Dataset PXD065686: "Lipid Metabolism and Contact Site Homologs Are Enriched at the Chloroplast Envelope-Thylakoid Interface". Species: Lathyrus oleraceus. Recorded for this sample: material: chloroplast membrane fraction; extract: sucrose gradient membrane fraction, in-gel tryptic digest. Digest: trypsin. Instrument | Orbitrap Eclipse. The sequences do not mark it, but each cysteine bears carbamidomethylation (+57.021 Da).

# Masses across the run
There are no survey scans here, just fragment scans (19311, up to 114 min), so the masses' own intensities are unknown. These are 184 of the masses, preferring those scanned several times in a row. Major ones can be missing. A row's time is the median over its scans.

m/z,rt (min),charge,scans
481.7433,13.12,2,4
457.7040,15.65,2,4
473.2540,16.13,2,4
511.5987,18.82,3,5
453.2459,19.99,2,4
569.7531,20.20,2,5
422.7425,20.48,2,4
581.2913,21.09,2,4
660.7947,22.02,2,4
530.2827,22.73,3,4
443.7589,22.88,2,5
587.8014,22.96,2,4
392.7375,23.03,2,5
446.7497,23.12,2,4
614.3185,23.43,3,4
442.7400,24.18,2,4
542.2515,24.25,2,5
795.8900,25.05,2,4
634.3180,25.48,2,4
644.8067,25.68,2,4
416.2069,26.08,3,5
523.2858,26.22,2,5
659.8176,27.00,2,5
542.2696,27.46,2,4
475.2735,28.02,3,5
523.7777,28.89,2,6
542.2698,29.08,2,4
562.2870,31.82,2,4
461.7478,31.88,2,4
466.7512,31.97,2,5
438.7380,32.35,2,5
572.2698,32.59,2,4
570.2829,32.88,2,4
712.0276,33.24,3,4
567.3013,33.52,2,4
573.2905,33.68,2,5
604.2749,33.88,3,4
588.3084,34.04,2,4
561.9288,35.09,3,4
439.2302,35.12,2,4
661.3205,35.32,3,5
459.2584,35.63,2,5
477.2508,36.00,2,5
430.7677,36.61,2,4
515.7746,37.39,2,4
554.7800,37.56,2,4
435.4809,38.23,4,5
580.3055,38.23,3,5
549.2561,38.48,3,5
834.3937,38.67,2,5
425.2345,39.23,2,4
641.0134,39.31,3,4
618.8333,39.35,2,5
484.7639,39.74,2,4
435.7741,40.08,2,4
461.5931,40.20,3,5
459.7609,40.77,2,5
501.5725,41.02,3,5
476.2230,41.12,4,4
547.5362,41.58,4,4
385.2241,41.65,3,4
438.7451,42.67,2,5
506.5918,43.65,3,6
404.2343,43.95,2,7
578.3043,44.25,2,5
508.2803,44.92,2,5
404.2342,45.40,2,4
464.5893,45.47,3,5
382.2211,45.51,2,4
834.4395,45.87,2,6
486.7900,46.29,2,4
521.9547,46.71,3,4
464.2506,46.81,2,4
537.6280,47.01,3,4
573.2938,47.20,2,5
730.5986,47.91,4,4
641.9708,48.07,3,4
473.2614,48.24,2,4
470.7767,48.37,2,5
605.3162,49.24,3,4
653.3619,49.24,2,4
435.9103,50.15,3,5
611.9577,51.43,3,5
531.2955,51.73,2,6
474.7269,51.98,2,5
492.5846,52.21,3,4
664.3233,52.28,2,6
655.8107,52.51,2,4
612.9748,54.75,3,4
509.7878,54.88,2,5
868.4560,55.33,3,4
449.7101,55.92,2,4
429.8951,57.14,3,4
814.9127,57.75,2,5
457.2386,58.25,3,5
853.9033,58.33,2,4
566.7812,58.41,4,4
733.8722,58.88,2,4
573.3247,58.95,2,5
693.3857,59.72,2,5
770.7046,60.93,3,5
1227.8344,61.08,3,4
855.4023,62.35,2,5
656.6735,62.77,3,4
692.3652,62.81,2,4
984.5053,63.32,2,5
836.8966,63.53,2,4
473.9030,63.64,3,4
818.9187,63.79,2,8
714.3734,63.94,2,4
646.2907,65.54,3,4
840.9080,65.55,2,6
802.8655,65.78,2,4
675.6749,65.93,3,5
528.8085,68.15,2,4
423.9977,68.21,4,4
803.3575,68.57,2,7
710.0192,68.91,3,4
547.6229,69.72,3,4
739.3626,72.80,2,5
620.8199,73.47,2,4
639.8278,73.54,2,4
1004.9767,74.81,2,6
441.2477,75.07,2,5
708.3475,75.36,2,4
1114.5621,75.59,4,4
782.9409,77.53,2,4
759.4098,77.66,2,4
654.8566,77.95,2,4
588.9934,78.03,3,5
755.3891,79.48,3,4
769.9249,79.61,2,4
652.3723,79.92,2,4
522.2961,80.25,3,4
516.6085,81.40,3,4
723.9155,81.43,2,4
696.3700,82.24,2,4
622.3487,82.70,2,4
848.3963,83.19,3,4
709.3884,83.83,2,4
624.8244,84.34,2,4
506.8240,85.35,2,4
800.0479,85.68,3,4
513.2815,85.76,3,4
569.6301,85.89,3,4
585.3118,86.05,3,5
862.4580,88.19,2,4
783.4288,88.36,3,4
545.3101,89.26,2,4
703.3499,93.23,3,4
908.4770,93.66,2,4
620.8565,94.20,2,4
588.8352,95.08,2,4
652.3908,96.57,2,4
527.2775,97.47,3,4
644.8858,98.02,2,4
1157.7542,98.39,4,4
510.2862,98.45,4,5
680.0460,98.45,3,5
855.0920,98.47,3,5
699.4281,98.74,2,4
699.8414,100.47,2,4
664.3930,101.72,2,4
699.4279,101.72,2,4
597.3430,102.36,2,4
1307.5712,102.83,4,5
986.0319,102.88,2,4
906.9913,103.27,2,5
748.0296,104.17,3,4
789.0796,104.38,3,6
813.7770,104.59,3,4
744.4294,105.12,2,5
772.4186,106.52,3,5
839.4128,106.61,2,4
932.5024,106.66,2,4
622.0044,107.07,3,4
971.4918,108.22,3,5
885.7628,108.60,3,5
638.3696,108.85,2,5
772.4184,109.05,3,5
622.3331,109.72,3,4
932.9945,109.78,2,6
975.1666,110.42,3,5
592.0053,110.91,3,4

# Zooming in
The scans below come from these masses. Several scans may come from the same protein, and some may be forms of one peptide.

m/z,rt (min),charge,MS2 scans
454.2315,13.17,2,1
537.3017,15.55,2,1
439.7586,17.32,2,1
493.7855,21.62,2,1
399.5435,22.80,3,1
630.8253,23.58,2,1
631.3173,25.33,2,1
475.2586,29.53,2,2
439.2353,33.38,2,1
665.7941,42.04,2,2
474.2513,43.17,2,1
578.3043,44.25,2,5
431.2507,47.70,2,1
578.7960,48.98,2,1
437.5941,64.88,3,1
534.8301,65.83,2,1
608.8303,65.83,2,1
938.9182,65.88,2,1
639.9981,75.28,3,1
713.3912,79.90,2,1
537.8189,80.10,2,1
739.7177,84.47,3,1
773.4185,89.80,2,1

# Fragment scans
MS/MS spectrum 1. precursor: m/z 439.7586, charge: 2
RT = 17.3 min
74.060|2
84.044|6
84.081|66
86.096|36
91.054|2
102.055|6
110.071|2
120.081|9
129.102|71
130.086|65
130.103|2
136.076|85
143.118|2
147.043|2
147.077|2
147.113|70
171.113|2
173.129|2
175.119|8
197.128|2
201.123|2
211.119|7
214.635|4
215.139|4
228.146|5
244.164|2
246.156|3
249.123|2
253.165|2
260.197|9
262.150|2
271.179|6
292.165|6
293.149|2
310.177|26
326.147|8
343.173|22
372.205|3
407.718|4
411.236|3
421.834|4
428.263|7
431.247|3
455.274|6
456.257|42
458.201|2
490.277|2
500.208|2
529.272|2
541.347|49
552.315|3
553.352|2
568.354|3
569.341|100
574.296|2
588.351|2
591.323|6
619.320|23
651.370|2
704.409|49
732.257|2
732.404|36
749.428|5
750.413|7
Peak annotations: {"84.081": "imm K-17", "86.096": "imm L/I", "129.102": "y1-18", "130.086": "y1-17", "130.103": "y1-18 iso1", "136.076": "imm Y", "147.113": "y1", "211.119": "b2-17", "228.146": "b2", "292.165": "y2-18", "293.149": "y2-17", "310.177": "y2", "326.147": "b3-17", "343.173": "b3", "428.263": "a4", "431.247": "precursor-17^2", "456.257": "b4", "541.347": "a5", "552.315": "b5-17", "569.341": "b5", "651.370": "y5", "704.409": "a6", "732.404": "b6"}
Top candidate: ARDLLYK
How sure: near certain
Protein: Outer plastidial membrane protein porin (POR1, P42054)

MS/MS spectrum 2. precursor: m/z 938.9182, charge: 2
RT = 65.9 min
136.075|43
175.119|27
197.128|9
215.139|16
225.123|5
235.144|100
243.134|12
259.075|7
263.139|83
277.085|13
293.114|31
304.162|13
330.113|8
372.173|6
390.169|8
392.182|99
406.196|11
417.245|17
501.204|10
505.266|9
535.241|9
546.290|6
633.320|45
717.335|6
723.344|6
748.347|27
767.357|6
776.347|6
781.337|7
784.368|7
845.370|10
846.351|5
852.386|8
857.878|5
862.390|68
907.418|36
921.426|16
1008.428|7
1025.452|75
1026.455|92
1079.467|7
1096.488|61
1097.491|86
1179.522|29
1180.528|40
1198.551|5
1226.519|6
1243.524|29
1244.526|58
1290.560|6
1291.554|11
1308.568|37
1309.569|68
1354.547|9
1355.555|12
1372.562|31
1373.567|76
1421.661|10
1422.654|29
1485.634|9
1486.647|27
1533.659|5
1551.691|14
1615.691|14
Peak annotations: {"136.075": "imm Y", "175.119": "y1", "215.139": "int(EI-28)", "225.123": "int(EI-18)", "235.144": "a2", "243.134": "int(EI)", "259.075": "int(EM(ox)-18)", "263.139": "b2", "277.085": "int(EM(ox))", "293.114": "int(YE)", "304.162": "y2", "372.173": "int(EIE)", "390.169": "int(IEM(ox))", "392.182": "b3", "406.196": "int(YEI)", "417.245": "y3", "505.266": "b4", "535.241": "int(YEIE)", "546.290": "y4", "633.320": "y5", "748.347": "y6", "781.337": "b6", "845.370": "y7-17", "852.386": "b7", "862.390": "y7", "1008.428": "y8-17", "1025.452": "y8", "1026.455": "y8 iso1", "1079.467": "y9-17", "1096.488": "y9", "1179.522": "y10-64", "1180.528": "y10-64 iso1", "1243.524": "y10", "1244.526": "b10", "1308.568": "y11-64", "1354.547": "y11-18", "1355.555": "y11-17", "1372.562": "y11", "1421.661": "y12-64"}
Top candidate: VYEIEM(ox)AYNDSELER
How sure: near certain
Protein: Protein chup1 (KIW84_022918, A0A9D4YBM3)

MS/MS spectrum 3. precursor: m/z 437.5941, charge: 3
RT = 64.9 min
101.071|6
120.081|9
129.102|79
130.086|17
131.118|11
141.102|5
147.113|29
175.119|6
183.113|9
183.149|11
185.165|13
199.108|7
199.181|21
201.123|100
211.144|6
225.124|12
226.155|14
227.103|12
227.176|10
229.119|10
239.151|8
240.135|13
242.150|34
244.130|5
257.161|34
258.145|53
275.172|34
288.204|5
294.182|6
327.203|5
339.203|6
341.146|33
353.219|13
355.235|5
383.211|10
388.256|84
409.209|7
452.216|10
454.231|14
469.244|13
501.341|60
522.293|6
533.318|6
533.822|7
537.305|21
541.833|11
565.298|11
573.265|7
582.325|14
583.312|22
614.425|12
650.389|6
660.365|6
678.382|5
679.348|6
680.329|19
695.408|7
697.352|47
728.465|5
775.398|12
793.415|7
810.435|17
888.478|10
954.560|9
Peak annotations: {"101.071": "imm Q", "129.102": "y1-18", "130.086": "y1-17", "147.113": "y1", "199.108": "int(PE-28)", "199.181": "int(LL-28)", "201.123": "a2", "226.155": "int(KP)", "227.103": "int(PE)", "227.176": "int(LL)", "229.119": "b2", "242.150": "int(LQ)", "257.161": "y2-18", "258.145": "y2-17", "275.172": "y2", "339.203": "b3-18", "341.146": "int(PEN)", "355.235": "int(LLQ)", "388.256": "y3", "454.231": "int(PENL)", "469.244": "int(KPEN)", "501.341": "y4", "533.318": "y9-17^2", "533.822": "y9-17^2 iso1", "541.833": "y9^2", "565.298": "b5-18", "583.312": "b5", "614.425": "y5", "679.348": "b6-18", "680.329": "b6-17", "697.352": "b6", "728.465": "y6", "793.415": "b7-17", "810.435": "b7", "954.560": "y8"}
Top candidate: DLKPENLLLQK
How sure: near certain
Protein: non-specific serine/threonine protein kinase (KIW84_043319, A0A9D4XEW3)

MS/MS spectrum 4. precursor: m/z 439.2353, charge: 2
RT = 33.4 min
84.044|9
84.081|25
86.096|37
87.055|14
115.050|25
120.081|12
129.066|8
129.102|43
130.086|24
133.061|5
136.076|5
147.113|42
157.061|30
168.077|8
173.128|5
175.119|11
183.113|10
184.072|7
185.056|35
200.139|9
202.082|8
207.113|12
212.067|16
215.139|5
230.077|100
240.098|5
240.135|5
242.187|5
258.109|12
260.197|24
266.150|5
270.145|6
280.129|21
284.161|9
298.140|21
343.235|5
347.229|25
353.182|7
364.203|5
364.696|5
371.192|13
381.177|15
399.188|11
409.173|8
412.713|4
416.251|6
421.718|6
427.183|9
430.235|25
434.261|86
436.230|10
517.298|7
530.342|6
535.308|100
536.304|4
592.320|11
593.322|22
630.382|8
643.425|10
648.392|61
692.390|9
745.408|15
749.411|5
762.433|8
Peak annotations: {"84.044": "imm E-18", "84.081": "imm K-17", "86.096": "imm L/I", "87.055": "a1", "129.102": "y1-18", "130.086": "y1-17", "147.113": "y1", "200.139": "a2", "298.140": "b3-17", "347.229": "y3", "416.251": "y4-18", "427.183": "b4-17", "430.235": "precursor-18^2", "434.261": "y4", "745.408": "y7-18"}
Top candidate: NISESLSK
How sure: long shot
Also possible: QTETASIK (long shot)
Another sequence also explains some of the peaks.
Protein: Sacsin/Nov domain-containing protein (KIW84_022210, A0A9D5B9N1), if the peptide is right

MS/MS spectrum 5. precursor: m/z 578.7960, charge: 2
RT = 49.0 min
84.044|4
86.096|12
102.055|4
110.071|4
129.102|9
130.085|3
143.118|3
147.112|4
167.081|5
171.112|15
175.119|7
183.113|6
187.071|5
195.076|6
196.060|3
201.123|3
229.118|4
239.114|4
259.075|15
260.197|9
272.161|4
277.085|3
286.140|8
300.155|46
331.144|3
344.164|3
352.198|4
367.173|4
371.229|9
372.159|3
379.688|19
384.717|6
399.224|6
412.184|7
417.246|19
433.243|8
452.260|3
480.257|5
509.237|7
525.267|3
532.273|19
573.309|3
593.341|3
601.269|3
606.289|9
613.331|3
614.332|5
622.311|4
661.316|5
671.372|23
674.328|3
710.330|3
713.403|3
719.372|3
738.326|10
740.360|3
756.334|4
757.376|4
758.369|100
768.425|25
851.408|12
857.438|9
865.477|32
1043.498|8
Peak annotations: {"84.044": "imm E-18", "86.096": "imm L/I", "102.055": "imm E", "143.118": "a2", "171.112": "b2", "175.119": "y1", "187.071": "int(GE)", "201.123": "int(EV-28)", "229.118": "int(EV)", "272.161": "a3", "286.140": "int(GEV)", "300.155": "b3", "371.229": "a4", "379.688": "y6^2", "399.224": "b4", "417.246": "y3", "532.273": "y4", "661.316": "y5", "758.369": "y6", "857.438": "y7", "1043.498": "y9"}
Top candidate: LGEVPEN(deam)LER
How sure: near certain
Protein: Chlorophyll a-b binding protein, chloroplastic (KIW84_012438, A0A9D5GWC2)

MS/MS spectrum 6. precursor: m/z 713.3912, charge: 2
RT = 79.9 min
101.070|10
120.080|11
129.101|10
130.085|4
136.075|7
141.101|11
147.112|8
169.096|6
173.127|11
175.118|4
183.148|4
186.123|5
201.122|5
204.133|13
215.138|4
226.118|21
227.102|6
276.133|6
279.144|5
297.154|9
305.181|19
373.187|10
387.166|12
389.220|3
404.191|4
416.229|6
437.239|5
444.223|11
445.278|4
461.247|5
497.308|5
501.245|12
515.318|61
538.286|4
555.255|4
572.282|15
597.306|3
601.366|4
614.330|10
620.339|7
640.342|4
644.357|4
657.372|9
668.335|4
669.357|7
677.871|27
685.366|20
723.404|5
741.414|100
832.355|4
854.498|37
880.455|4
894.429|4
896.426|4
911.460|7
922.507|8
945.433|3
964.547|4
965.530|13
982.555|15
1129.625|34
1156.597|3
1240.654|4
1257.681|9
Peak annotations: {"101.070": "imm Q", "120.080": "imm F", "129.101": "y1-18", "130.085": "y1-17", "141.101": "a2", "147.112": "y1", "169.096": "b2", "186.123": "y2-18", "204.133": "y2", "215.138": "int(LT)", "226.118": "int(PQ)", "227.102": "int(PE)", "276.133": "int(QF)", "279.144": "b3-18", "297.154": "b3", "305.181": "y3", "373.187": "int(PQF)", "389.220": "int(FQL)", "404.191": "int(QFQ)", "416.229": "a4", "437.239": "int(LPEP)", "444.223": "b4", "497.308": "y5-18", "501.245": "int(PQFQ)", "515.318": "y5", "538.286": "int(PEPLT)", "555.255": "b5-17", "572.282": "b5", "614.330": "int(PQFQL)", "620.339": "y11-18^2", "644.357": "y6", "657.372": "a6", "668.335": "b6-17", "669.357": "y12-17^2", "677.871": "y12^2", "685.366": "b6", "723.404": "y7-18", "741.414": "y7", "854.498": "y8", "894.429": "b8-17", "911.460": "b8", "964.547": "y9-18", "965.530": "y9-17", "982.555": "y9", "1129.625": "y10", "1240.654": "y11-17", "1257.681": "y11"}
Top candidate: APQFQLPEPLTGK
How sure: near certain
Protein: Lipoxygenase (KIW84_020749, A0A9D4Y5V3)

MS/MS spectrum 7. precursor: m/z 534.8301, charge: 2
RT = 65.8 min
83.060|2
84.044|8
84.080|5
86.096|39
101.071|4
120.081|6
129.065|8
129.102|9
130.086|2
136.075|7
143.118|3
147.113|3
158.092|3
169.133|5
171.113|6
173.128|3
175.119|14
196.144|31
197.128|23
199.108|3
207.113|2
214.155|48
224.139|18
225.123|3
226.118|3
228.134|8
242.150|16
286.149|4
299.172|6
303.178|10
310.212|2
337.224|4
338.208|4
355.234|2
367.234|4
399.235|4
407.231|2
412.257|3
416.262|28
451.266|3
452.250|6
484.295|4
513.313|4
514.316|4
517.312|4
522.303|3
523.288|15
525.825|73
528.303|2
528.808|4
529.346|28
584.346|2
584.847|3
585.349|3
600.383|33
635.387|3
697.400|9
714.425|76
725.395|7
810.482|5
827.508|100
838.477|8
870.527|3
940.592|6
Peak annotations: {"84.044": "imm Q-17", "86.096": "imm L/I", "101.071": "a1", "158.092": "y1-17", "175.119": "y1", "214.155": "a2", "224.139": "b2-18", "225.123": "b2-17", "228.134": "int(IN)", "242.150": "b2", "286.149": "y2-17", "299.172": "int(INA)", "303.178": "y2", "337.224": "b3-18", "338.208": "b3-17", "355.234": "b3", "399.235": "y3-17", "412.257": "int(IINA)", "416.262": "y3", "451.266": "b4-18", "452.250": "b4-17", "522.303": "b5-18", "523.288": "b5-17", "525.825": "precursor-18^2", "529.346": "y4", "600.383": "y5", "635.387": "b6-18", "697.400": "y6-17", "714.425": "y6", "810.482": "y7-17", "827.508": "y7", "940.592": "y8"}
Top candidate: QIINALLQR
How sure: near certain
Protein: non-specific serine/threonine protein kinase (KIW84_043319, A0A9D4XEW3)

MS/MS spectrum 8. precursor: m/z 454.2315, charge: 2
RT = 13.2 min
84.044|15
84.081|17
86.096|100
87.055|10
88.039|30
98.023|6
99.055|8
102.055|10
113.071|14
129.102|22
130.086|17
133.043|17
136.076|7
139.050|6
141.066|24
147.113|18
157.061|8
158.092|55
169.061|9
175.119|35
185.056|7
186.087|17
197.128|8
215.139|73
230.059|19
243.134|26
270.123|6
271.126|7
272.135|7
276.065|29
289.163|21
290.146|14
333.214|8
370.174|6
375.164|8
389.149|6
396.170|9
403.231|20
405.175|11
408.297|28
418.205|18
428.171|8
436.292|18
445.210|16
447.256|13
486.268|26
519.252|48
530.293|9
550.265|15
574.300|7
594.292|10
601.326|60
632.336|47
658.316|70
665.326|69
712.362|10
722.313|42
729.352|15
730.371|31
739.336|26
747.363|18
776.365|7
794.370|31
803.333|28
Peak annotations: {"84.044": "imm E-18", "84.081": "imm K-17", "86.096": "imm L/I", "87.055": "imm N", "102.055": "imm E", "129.102": "y1-18", "130.086": "y1-17", "147.113": "y1", "215.139": "a2", "243.134": "b2", "333.214": "y3", "447.256": "y4", "530.293": "y5-64", "594.292": "y5", "601.326": "y6-64", "665.326": "y6", "730.371": "y7-64", "776.365": "y7-18", "794.370": "y7"}
Top candidate: LEAM(ox)NSVK
How sure: near certain
Protein: Plastid-lipid-associated protein 4 (KIW84_015813, A0A9D5BRU3)

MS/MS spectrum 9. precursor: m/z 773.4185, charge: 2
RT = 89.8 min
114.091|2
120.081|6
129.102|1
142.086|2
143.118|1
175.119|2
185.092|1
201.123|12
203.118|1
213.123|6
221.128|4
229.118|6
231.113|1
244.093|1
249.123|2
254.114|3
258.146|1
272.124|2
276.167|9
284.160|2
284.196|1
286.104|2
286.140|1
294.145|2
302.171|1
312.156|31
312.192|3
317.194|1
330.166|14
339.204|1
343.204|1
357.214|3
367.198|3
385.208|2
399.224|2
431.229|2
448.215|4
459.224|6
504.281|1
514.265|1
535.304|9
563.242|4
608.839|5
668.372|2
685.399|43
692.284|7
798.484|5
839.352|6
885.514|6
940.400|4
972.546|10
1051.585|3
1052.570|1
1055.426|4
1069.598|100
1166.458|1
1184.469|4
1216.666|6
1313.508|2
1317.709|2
Peak annotations: {"120.081": "imm F", "175.119": "y1", "185.092": "int(PS)", "201.123": "a2", "221.128": "int(TF-28)", "229.118": "b2", "231.113": "int(TF-18)", "249.123": "int(TF)", "254.114": "int(PSS-18)", "272.124": "int(PSS)", "302.171": "a3", "312.156": "b3-18", "317.194": "y3", "330.166": "b3", "343.204": "y7^2", "385.208": "int(PSSI)", "459.224": "b4-18", "535.304": "y11^2", "608.839": "y12^2", "668.372": "y7-17", "685.399": "y7", "798.484": "y8", "885.514": "y9", "972.546": "y10", "1051.585": "y11-18", "1052.570": "y11-17", "1069.598": "y11", "1216.666": "y12", "1317.709": "y13"}
Top candidate: DLTFPSSIPASLAAR
How sure: near certain
Protein: non-specific serine/threonine protein kinase (KIW84_043319, A0A9D4XEW3)

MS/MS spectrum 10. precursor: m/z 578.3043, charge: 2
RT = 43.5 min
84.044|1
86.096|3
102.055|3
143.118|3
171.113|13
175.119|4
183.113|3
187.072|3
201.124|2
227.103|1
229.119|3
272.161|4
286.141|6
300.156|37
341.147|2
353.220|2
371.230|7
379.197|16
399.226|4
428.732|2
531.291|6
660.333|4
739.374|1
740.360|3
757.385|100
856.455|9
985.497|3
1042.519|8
Compared with scan 5, the neutral mass is about 0.98 Da lighter. Shared peaks include scan 5's b2, b3, b4 and y1. Moved by the same mass, divided by the ion's charge: that scan's y4 to 531.291, y5 to 660.333, y6 to 757.385, y6^2 to 379.197, y7 to 856.455.
Peak annotations: {"84.044": "imm E-18", "86.096": "imm L/I", "102.055": "imm E", "143.118": "a2", "171.113": "b2", "175.119": "y1", "187.072": "int(GE)", "201.124": "int(EV-28)", "227.103": "int(PE)", "229.119": "int(EV)", "272.161": "a3", "286.141": "int(GEV)", "300.156": "b3", "341.147": "int(PEN)", "371.230": "a4", "379.197": "y6^2", "399.226": "b4", "428.732": "y7^2", "531.291": "y4", "660.333": "y5", "740.360": "y6-17", "757.385": "y6", "856.455": "y7", "985.497": "y8", "1042.519": "y9"}
Top candidate: LGEVPENLER
How sure: near certain
Protein: Chlorophyll a-b binding protein, chloroplastic (KIW84_012438, A0A9D5GWC2)

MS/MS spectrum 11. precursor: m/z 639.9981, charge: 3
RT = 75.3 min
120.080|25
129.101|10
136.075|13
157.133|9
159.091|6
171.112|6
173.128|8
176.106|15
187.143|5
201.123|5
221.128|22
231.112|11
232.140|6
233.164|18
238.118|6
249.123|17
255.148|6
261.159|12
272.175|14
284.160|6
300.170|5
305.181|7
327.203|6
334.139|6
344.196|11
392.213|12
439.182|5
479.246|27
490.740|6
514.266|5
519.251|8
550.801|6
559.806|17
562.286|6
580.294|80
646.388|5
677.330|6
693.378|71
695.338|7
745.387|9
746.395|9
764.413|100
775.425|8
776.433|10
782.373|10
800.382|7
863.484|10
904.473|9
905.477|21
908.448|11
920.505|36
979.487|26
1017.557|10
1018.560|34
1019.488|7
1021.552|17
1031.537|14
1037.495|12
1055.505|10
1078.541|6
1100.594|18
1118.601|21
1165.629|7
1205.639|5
Peak annotations: {"120.080": "imm F", "129.101": "y1-18", "136.075": "imm Y", "171.112": "int(VA)", "173.128": "int(IS-28)", "201.123": "int(IS)", "221.128": "a2", "231.112": "b2-18", "249.123": "b2", "305.181": "y3", "344.196": "b3-18", "392.213": "y4", "439.182": "int(STYS)", "479.246": "y5", "550.801": "y12-18^2", "559.806": "y12^2", "562.286": "y6-18", "580.294": "y6", "693.378": "y7", "695.338": "b6-18", "764.413": "y8", "782.373": "b7-18", "800.382": "b7", "863.484": "y9", "920.505": "y10", "1021.552": "y11", "1037.495": "b10-18", "1055.505": "b10", "1100.594": "y12-18", "1118.601": "y12", "1205.639": "y13"}
Top candidate: FTISTYSPTGVAITSSGTK
How sure: near certain
Protein: Outer plastidial membrane protein porin (POR1, P42054)

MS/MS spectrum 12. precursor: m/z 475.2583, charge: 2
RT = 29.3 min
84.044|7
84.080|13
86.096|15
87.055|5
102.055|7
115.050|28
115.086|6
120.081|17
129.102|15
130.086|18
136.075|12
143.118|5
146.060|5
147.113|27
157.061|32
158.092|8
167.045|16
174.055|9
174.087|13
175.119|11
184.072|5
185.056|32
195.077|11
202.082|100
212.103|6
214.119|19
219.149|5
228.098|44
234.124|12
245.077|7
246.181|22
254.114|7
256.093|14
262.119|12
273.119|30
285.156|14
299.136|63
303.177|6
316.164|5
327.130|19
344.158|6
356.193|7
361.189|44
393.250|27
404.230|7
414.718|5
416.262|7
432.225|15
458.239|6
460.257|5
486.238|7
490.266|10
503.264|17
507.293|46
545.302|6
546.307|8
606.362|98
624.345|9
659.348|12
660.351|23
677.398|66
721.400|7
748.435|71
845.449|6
Peak annotations: {"84.080": "imm K-17", "87.055": "imm N", "120.081": "imm F", "129.102": "y1-18", "130.086": "y1-17", "147.113": "y1", "174.087": "a2", "184.072": "b2-18", "185.056": "b2-17", "202.082": "b2", "214.119": "int(VN)", "234.124": "int(NF-28)", "246.181": "y2", "256.093": "b3-17", "262.119": "int(NF)", "273.119": "b3", "285.156": "int(AVN)", "316.164": "a4", "327.130": "b4-17", "344.158": "b4", "356.193": "int(NAAV)", "361.189": "int(VNF)", "393.250": "y3", "432.225": "int(AVNF)", "460.257": "int(VNFV)", "490.266": "y4-17", "507.293": "y4", "606.362": "y5", "677.398": "y6", "748.435": "y7", "845.449": "y8-17"}
Top candidate: SNAAVNFVK
How sure: near certain
Protein: Outer plastidial membrane protein porin (POR1, P42054)

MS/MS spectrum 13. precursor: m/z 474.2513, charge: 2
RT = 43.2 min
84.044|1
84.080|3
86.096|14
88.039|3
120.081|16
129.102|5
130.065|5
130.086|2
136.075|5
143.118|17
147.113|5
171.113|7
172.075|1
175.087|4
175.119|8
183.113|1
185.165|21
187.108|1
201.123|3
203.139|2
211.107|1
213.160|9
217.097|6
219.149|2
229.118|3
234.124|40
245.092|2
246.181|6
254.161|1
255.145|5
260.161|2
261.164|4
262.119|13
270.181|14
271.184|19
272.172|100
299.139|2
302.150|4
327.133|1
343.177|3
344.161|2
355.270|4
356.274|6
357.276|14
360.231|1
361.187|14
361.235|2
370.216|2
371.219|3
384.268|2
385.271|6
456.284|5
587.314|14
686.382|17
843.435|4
Peak annotations: {"86.096": "imm L/I", "88.039": "imm D", "120.081": "imm F", "175.119": "y1", "183.113": "int(IS-18)", "185.165": "int(VI-28)", "201.123": "int(IS)", "213.160": "int(VI)", "234.124": "a2", "245.092": "b2-17", "254.161": "y2-18", "255.145": "y2-17", "262.119": "b2", "272.172": "y2", "343.177": "b3-18", "344.161": "b3-17", "361.187": "b3", "587.314": "y5", "686.382": "y6"}
Top candidate: NFVISDPR
How sure: near certain
Protein: non-specific serine/threonine protein kinase (KIW84_043319, A0A9D4XEW3)

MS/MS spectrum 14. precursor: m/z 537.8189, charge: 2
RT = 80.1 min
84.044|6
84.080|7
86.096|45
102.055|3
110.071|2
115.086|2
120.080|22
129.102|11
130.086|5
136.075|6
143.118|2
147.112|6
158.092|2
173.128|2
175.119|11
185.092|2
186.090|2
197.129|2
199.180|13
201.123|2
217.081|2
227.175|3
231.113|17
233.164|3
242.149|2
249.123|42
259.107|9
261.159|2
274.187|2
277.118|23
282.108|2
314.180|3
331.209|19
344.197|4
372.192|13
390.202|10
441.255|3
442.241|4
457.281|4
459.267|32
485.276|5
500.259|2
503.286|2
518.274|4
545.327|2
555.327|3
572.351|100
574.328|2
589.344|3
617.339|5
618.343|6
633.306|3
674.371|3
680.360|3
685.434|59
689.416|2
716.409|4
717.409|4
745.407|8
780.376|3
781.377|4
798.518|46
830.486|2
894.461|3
Peak annotations: {"84.044": "imm E-18", "86.096": "imm L/I", "102.055": "a1", "120.080": "imm F", "158.092": "y1-17", "175.119": "y1", "199.180": "int(LI-28)", "227.175": "int(LI)", "233.164": "int(FL-28)", "242.149": "int(LQ)", "249.123": "a2", "259.107": "b2-18", "261.159": "int(FL)", "274.187": "y2", "277.118": "b2", "314.180": "y3-17", "331.209": "y3", "372.192": "b3-18", "390.202": "b3", "441.255": "y4-18", "442.241": "y4-17", "459.267": "y4", "485.276": "b4-18", "503.286": "b4", "555.327": "y5-17", "572.351": "y5", "685.434": "y6", "798.518": "y7"}
Top candidate: EFLILQGVR
How sure: near certain
Protein: Protein chup1 (KIW84_022918, A0A9D4YBM3)

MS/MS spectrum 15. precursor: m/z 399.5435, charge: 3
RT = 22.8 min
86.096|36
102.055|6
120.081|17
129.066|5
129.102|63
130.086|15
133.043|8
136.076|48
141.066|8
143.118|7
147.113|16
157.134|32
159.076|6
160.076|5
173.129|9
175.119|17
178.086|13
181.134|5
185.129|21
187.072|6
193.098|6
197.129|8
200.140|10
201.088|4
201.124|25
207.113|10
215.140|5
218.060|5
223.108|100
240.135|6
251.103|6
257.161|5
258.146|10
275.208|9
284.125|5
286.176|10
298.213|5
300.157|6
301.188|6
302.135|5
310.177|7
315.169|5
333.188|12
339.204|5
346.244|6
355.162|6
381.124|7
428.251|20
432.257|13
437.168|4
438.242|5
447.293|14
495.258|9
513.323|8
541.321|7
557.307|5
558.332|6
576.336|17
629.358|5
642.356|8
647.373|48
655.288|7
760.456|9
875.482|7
Peak annotations: {"86.096": "imm L/I", "102.055": "imm E", "129.102": "y1-18", "130.086": "y1-17", "136.076": "imm Y", "147.113": "y1", "157.134": "int(IA-28)", "159.076": "int(AD-28)", "185.129": "int(IA)", "187.072": "int(AD)", "200.140": "int(AK)", "201.088": "int(AE)", "223.108": "a2", "251.103": "b2", "275.208": "y2", "284.125": "int(AET-18)", "300.157": "int(ADI)", "301.188": "int(TAK)", "302.135": "int(AET)", "346.244": "y3", "437.168": "b4", "438.242": "y8^2", "447.293": "y4", "576.336": "y5", "629.358": "y6-18", "647.373": "y6", "760.456": "y7", "875.482": "y8"}
Top candidate: SYADIAETAKK
How sure: near certain
Protein: Methyltransferase (KIW84_050386, A0A9D4WL31)

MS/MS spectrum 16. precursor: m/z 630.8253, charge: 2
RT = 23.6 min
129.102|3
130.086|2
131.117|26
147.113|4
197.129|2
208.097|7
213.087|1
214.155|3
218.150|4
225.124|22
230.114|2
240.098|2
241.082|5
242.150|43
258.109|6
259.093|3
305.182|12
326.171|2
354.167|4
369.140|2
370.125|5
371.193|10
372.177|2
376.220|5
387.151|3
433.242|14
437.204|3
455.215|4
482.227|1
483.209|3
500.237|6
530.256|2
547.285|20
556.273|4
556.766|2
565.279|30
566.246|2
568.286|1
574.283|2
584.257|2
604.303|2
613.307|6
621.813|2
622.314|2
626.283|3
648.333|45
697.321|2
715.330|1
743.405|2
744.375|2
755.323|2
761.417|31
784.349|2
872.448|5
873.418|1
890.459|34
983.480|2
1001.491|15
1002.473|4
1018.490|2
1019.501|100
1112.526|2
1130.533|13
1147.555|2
Peak annotations: {"129.102": "y1-18", "130.086": "y1-17", "147.113": "y1", "214.155": "a2", "218.150": "y2", "225.124": "b2-17", "230.114": "int(ASA)", "240.098": "int(QE-18)", "241.082": "int(EE-18)", "242.150": "b2", "258.109": "int(QE)", "259.093": "int(EE)", "305.182": "y3", "354.167": "b3-17", "369.140": "int(QEE-18)", "371.193": "b3", "372.177": "int(EEL)", "376.220": "y4", "387.151": "int(QEE)", "433.242": "y5", "482.227": "b4-18", "483.209": "b4-17", "500.237": "b4", "530.256": "y6-17", "547.285": "y6", "565.279": "y11-18^2", "574.283": "y11^2", "622.314": "precursor-17^2", "648.333": "y7", "743.405": "y8-18", "761.417": "y8", "872.448": "y9-18", "890.459": "y9", "1001.491": "y10-18", "1002.473": "y10-17", "1019.501": "y10", "1130.533": "y11-17", "1147.555": "y11"}
Top candidate: LQEELTNGASAK
How sure: near certain
Protein: Protein chup1 (KIW84_022918, A0A9D4YBM3)

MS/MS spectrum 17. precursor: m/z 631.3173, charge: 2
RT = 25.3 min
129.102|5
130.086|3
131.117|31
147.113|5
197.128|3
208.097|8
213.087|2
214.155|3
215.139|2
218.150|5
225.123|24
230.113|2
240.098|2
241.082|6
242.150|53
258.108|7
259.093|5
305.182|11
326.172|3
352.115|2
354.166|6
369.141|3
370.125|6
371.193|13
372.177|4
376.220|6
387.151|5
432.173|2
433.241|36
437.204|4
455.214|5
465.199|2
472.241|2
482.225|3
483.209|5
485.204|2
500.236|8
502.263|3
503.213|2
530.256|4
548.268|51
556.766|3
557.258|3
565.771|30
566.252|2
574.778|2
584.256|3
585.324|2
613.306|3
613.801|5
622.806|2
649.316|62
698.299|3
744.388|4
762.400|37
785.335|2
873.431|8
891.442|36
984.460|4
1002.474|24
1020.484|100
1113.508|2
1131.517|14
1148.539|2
Relative to scan 16, this peptide measures about 0.98 Da heavier. The peaks in common include scan 16's b2, b3, b4, y1, y2, y3, y4 and y5. Moved by the same mass: that scan's y6 to 548.268, y7 to 649.316, y8 to 762.400, y9 to 891.442, y10 to 1020.484.
Peak annotations: {"129.102": "y1-18", "130.086": "y1-17", "147.113": "y1", "197.128": "int(LT-18)", "214.155": "a2", "215.139": "int(LT)", "218.150": "y2", "225.123": "b2-17", "230.113": "int(ASA)", "240.098": "int(QE-18)", "241.082": "int(EE-18)", "242.150": "b2", "258.108": "int(QE)", "259.093": "int(EE)", "305.182": "y3", "354.166": "b3-17", "369.141": "int(QEE-18)", "371.193": "b3", "372.177": "int(EEL)", "376.220": "y4", "387.151": "int(QEE)", "433.241": "y5", "472.241": "a4", "482.225": "b4-18", "483.209": "b4-17", "500.236": "b4", "530.256": "y6-18", "548.268": "y6", "565.771": "y11-18^2", "574.778": "y11^2", "622.806": "precursor-17^2", "649.316": "y7", "744.388": "y8-18", "762.400": "y8", "873.431": "y9-18", "891.442": "y9", "1002.474": "y10-18", "1020.484": "y10", "1131.517": "y11-17", "1148.539": "y11"}
Top candidate: LQEELTN(deam)GASAK
How sure: near certain
Protein: Protein chup1 (KIW84_022918, A0A9D4YBM3)

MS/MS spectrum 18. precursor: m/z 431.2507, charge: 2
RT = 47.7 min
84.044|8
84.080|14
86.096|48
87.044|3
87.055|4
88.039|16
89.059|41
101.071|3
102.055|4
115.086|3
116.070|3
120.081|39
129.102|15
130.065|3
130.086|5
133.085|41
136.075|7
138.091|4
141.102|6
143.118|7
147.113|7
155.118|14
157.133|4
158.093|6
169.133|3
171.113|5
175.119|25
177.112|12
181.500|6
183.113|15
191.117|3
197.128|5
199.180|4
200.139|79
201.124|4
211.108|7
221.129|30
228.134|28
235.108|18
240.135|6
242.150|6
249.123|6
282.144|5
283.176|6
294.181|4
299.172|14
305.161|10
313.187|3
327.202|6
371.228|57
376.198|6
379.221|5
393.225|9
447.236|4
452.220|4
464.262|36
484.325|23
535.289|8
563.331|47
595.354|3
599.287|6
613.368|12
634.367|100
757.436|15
Peak annotations: {"86.096": "imm L/I", "87.055": "a1", "120.081": "imm F", "143.118": "int(AV-28)", "158.093": "y1-17", "171.113": "int(AV)", "175.119": "y1", "200.139": "a2", "211.108": "b2-17", "228.134": "b2", "242.150": "int(AVA)", "282.144": "b3-17", "299.172": "b3", "305.161": "y2-17", "313.187": "int(AVAA)", "376.198": "y3-17", "393.225": "y3", "447.236": "y4-17", "464.262": "y4", "563.331": "y5", "634.367": "y6"}
Top candidate: NLAVAAFR
How sure: near certain
Protein: Serine aminopeptidase S33 domain-containing protein (KIW84_036228, A0A9D4Y3S7)

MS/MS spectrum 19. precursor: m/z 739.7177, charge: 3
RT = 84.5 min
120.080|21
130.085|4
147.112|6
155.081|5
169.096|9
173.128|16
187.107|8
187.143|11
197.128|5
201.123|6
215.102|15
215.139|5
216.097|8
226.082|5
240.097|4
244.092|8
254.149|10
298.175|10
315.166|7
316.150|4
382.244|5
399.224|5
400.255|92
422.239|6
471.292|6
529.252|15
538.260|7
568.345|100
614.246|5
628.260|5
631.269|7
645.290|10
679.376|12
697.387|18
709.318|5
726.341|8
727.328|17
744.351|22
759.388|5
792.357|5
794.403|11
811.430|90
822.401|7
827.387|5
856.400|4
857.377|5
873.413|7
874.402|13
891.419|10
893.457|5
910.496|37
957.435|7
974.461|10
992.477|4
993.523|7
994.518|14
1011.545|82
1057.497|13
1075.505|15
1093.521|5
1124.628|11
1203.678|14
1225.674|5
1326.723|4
Peak annotations: {"120.080": "imm F", "130.085": "y1-17", "147.112": "y1", "155.081": "int(PG)", "169.096": "int(PA)", "173.128": "int(TV-28)", "187.107": "a2", "187.143": "int(TI-28)", "197.128": "int(TI-18)", "201.123": "int(TV)", "215.102": "b2", "215.139": "int(TI)", "216.097": "int(TN)", "226.082": "int(NE-18)", "244.092": "int(NE)", "254.149": "int(PGV)", "315.166": "int(SNL)", "316.150": "b3", "382.244": "y4-18", "400.255": "y4", "422.239": "int(PAPGV)", "471.292": "y5", "568.345": "y6", "614.246": "b6-17", "631.269": "b6", "679.376": "y7-18", "697.387": "y7", "726.341": "b7-18", "727.328": "b7-17", "744.351": "b7", "794.403": "y8-17", "811.430": "y8", "873.413": "b8-18", "891.419": "b8", "910.496": "y9", "974.461": "b9-18", "994.518": "y10-17", "1011.545": "y10", "1075.505": "b10-18", "1093.521": "b10", "1124.628": "y11", "1225.674": "y12", "1326.723": "y13"}
Top candidate: VDTNSNLFTTITVNEPAPGVK
How sure: near certain
Protein: Outer plastidial membrane protein porin (POR1, P42054)

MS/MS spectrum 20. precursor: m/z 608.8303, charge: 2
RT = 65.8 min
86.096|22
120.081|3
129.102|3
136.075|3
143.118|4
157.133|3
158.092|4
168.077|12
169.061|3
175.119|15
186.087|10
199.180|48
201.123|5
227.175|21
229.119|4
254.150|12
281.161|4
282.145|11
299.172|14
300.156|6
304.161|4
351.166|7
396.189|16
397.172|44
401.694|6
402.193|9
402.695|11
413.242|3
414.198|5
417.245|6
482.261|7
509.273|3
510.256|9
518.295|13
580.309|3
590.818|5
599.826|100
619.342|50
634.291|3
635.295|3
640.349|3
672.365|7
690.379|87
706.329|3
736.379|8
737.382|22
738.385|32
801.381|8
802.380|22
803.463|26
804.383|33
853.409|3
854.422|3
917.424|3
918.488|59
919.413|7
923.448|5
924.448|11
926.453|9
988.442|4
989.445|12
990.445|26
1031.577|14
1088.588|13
Peak annotations: {"86.096": "imm L/I", "158.092": "a2", "168.077": "b2-18", "169.061": "b2-17", "175.119": "y1", "186.087": "b2", "201.123": "int(ID-28)", "229.119": "int(ID)", "281.161": "b3-18", "282.145": "b3-17", "299.172": "b3", "300.156": "int(DLA)", "304.161": "y2", "396.189": "b4-18", "397.172": "b4-17", "413.242": "int(IDLA)", "414.198": "b4", "417.245": "y3", "509.273": "b5-18", "510.256": "b5-17", "518.295": "y4", "580.309": "b6-18", "599.826": "precursor-18^2", "619.342": "y5", "672.365": "y6-18", "690.379": "y6", "803.463": "y7", "918.488": "y8", "1031.577": "y9", "1088.588": "y10"}
Top candidate: QGIDLATTLER
How sure: near certain
Protein: non-specific serine/threonine protein kinase (KIW84_043319, A0A9D4XEW3)

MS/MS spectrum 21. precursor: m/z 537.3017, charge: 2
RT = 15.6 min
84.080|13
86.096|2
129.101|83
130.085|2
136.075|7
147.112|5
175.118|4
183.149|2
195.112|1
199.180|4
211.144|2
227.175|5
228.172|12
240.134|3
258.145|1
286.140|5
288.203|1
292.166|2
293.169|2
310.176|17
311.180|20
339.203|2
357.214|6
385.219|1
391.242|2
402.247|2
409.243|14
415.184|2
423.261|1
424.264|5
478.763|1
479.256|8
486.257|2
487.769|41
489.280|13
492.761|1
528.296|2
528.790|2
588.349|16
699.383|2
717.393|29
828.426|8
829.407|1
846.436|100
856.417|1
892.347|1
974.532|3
Peak annotations: {"84.080": "imm K-17", "86.096": "imm L/I", "175.118": "y1", "211.144": "b2-17", "228.172": "b2", "240.134": "int(KE-18)", "258.145": "int(KE)", "288.203": "y2", "293.169": "b5^2", "339.203": "b3-18", "357.214": "b3", "385.219": "y3-17", "402.247": "y3", "478.763": "y8-18^2", "479.256": "y8-17^2", "486.257": "b4", "487.769": "y8^2", "489.280": "y4", "528.296": "precursor-18^2", "528.790": "precursor-17^2", "588.349": "y5", "699.383": "y6-18", "717.393": "y6", "828.426": "y7-18", "829.407": "y7-17", "846.436": "y7", "974.532": "y8"}
Top candidate: VKEEVSNLR
How sure: near certain
Protein: Protein chup1 (KIW84_022918, A0A9D4YBM3)

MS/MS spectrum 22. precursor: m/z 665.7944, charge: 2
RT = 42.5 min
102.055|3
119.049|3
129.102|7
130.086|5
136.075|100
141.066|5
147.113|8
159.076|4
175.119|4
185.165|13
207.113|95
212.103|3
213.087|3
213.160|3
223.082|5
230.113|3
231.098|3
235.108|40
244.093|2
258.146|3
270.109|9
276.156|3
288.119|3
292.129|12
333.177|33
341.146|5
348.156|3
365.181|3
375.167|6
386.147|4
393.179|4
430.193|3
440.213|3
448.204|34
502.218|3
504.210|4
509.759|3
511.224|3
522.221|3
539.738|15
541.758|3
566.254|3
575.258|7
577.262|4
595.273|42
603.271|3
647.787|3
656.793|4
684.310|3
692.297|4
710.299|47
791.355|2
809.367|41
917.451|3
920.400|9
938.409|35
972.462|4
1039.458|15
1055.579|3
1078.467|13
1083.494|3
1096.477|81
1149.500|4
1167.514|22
Peak annotations: none made
Top candidate: no peptide assigned

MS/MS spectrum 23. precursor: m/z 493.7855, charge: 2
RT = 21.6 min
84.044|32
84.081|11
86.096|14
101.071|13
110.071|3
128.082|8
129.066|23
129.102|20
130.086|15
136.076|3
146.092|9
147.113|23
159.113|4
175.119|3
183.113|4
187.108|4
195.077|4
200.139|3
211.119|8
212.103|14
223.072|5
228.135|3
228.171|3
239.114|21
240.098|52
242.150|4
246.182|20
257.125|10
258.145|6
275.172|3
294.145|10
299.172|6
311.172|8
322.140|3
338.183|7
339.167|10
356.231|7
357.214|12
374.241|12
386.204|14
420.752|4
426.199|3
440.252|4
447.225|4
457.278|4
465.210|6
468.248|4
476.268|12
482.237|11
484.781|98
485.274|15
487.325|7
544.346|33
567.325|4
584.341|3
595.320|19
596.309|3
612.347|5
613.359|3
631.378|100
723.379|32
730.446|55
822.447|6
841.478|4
Peak annotations: {"84.044": "imm Q-17", "84.081": "imm K-17", "86.096": "imm L/I", "101.071": "a1", "129.102": "y1-18", "130.086": "y1-17", "147.113": "y1", "159.113": "int(VS-28)", "187.108": "int(VS)", "200.139": "int(QV-28)", "228.135": "int(QV)", "228.171": "y2-18", "239.114": "b2-18", "240.098": "b2-17", "242.150": "int(LQ)", "246.182": "y2", "257.125": "b2", "258.145": "int(SGL)", "299.172": "int(GLQ)", "338.183": "b3-18", "339.167": "b3-17", "356.231": "y3-18", "357.214": "y3-17", "374.241": "y3", "386.204": "int(SGLQ)", "420.752": "y8-18^2", "426.199": "b4-17", "482.237": "b5-18", "484.781": "precursor-18^2", "485.274": "precursor-17^2", "487.325": "y4", "544.346": "y5", "595.320": "b6-18", "596.309": "b6-17", "631.378": "y6", "723.379": "b7-18", "730.446": "y7", "822.447": "b8-18", "841.478": "y8-17"}
Top candidate: QQVSGLQVK
How sure: near certain
Protein: Protein chup1 (KIW84_022918, A0A9D4YBM3)

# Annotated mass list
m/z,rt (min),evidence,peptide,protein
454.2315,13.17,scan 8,LEAM(ox)NSVK,Plastid-lipid-associated protein 4 (A0A9D5BRU3)
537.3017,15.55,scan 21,VKEEVSNLR,Protein chup1 (A0A9D4YBM3)
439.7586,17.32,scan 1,ARDLLYK,POR1
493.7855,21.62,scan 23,QQVSGLQVK,Protein chup1 (A0A9D4YBM3)
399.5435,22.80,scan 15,SYADIAETAKK,Methyltransferase (A0A9D4WL31)
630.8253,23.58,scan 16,LQEELTNGASAK,Protein chup1 (A0A9D4YBM3)
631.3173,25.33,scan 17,LQEELTN(deam)GASAK,Protein chup1 (A0A9D4YBM3)
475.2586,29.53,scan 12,SNAAVNFVK,POR1
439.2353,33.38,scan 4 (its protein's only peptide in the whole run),NISESLSK (only a guess),"Sacsin/Nov domain-containing protein (A0A9D5B9N1), if the peptide is right (rests on one peptide)"
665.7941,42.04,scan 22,not assigned,-
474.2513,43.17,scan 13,NFVISDPR,non-specific serine/threonine protein kinase (A0A9D4XEW3)
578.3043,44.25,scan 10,LGEVPENLER,"Chlorophyll a-b binding protein, chloroplastic (A0A9D5GWC2)"
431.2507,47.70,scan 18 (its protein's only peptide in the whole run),NLAVAAFR,Serine aminopeptidase S33 domain-containing protein (A0A9D4Y3S7) (rests on one peptide)
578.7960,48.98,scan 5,LGEVPEN(deam)LER,"Chlorophyll a-b binding protein, chloroplastic (A0A9D5GWC2)"
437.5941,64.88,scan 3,DLKPENLLLQK,non-specific serine/threonine protein kinase (A0A9D4XEW3)
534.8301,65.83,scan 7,QIINALLQR,non-specific serine/threonine protein kinase (A0A9D4XEW3)
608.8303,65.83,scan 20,QGIDLATTLER,non-specific serine/threonine protein kinase (A0A9D4XEW3)
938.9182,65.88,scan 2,VYEIEM(ox)AYNDSELER,Protein chup1 (A0A9D4YBM3)
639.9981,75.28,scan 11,FTISTYSPTGVAITSSGTK,POR1
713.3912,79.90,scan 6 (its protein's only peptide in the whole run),APQFQLPEPLTGK,Lipoxygenase (A0A9D4Y5V3) (rests on one peptide)
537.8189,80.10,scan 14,EFLILQGVR,Protein chup1 (A0A9D4YBM3)
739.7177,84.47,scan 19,VDTNSNLFTTITVNEPAPGVK,POR1
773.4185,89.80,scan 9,DLTFPSSIPASLAAR,non-specific serine/threonine protein kinase (A0A9D4XEW3)

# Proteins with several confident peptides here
- Scans 1, 11, 12 and 19: 4 peptides of Outer plastidial membrane protein porin (POR1, P42054). These scans cover residues 15-21, 29-47, 71-91 and 158-166 of its 276 residues.
- Scans 2, 14, 16, 17, 21 and 23: 5 peptides of Protein chup1 (KIW84_022918, A0A9D4YBM3). These scans cover residues 118-132, 195-206, 239-247, 315-323 and 939-947 of its 988 residues.
- Scans 3, 7, 9, 13 and 20: 5 peptides of non-specific serine/threonine protein kinase (KIW84_043319, A0A9D4XEW3). These scans cover residues 390-400, 404-411, 716-726 and 836-859 of its 929 residues.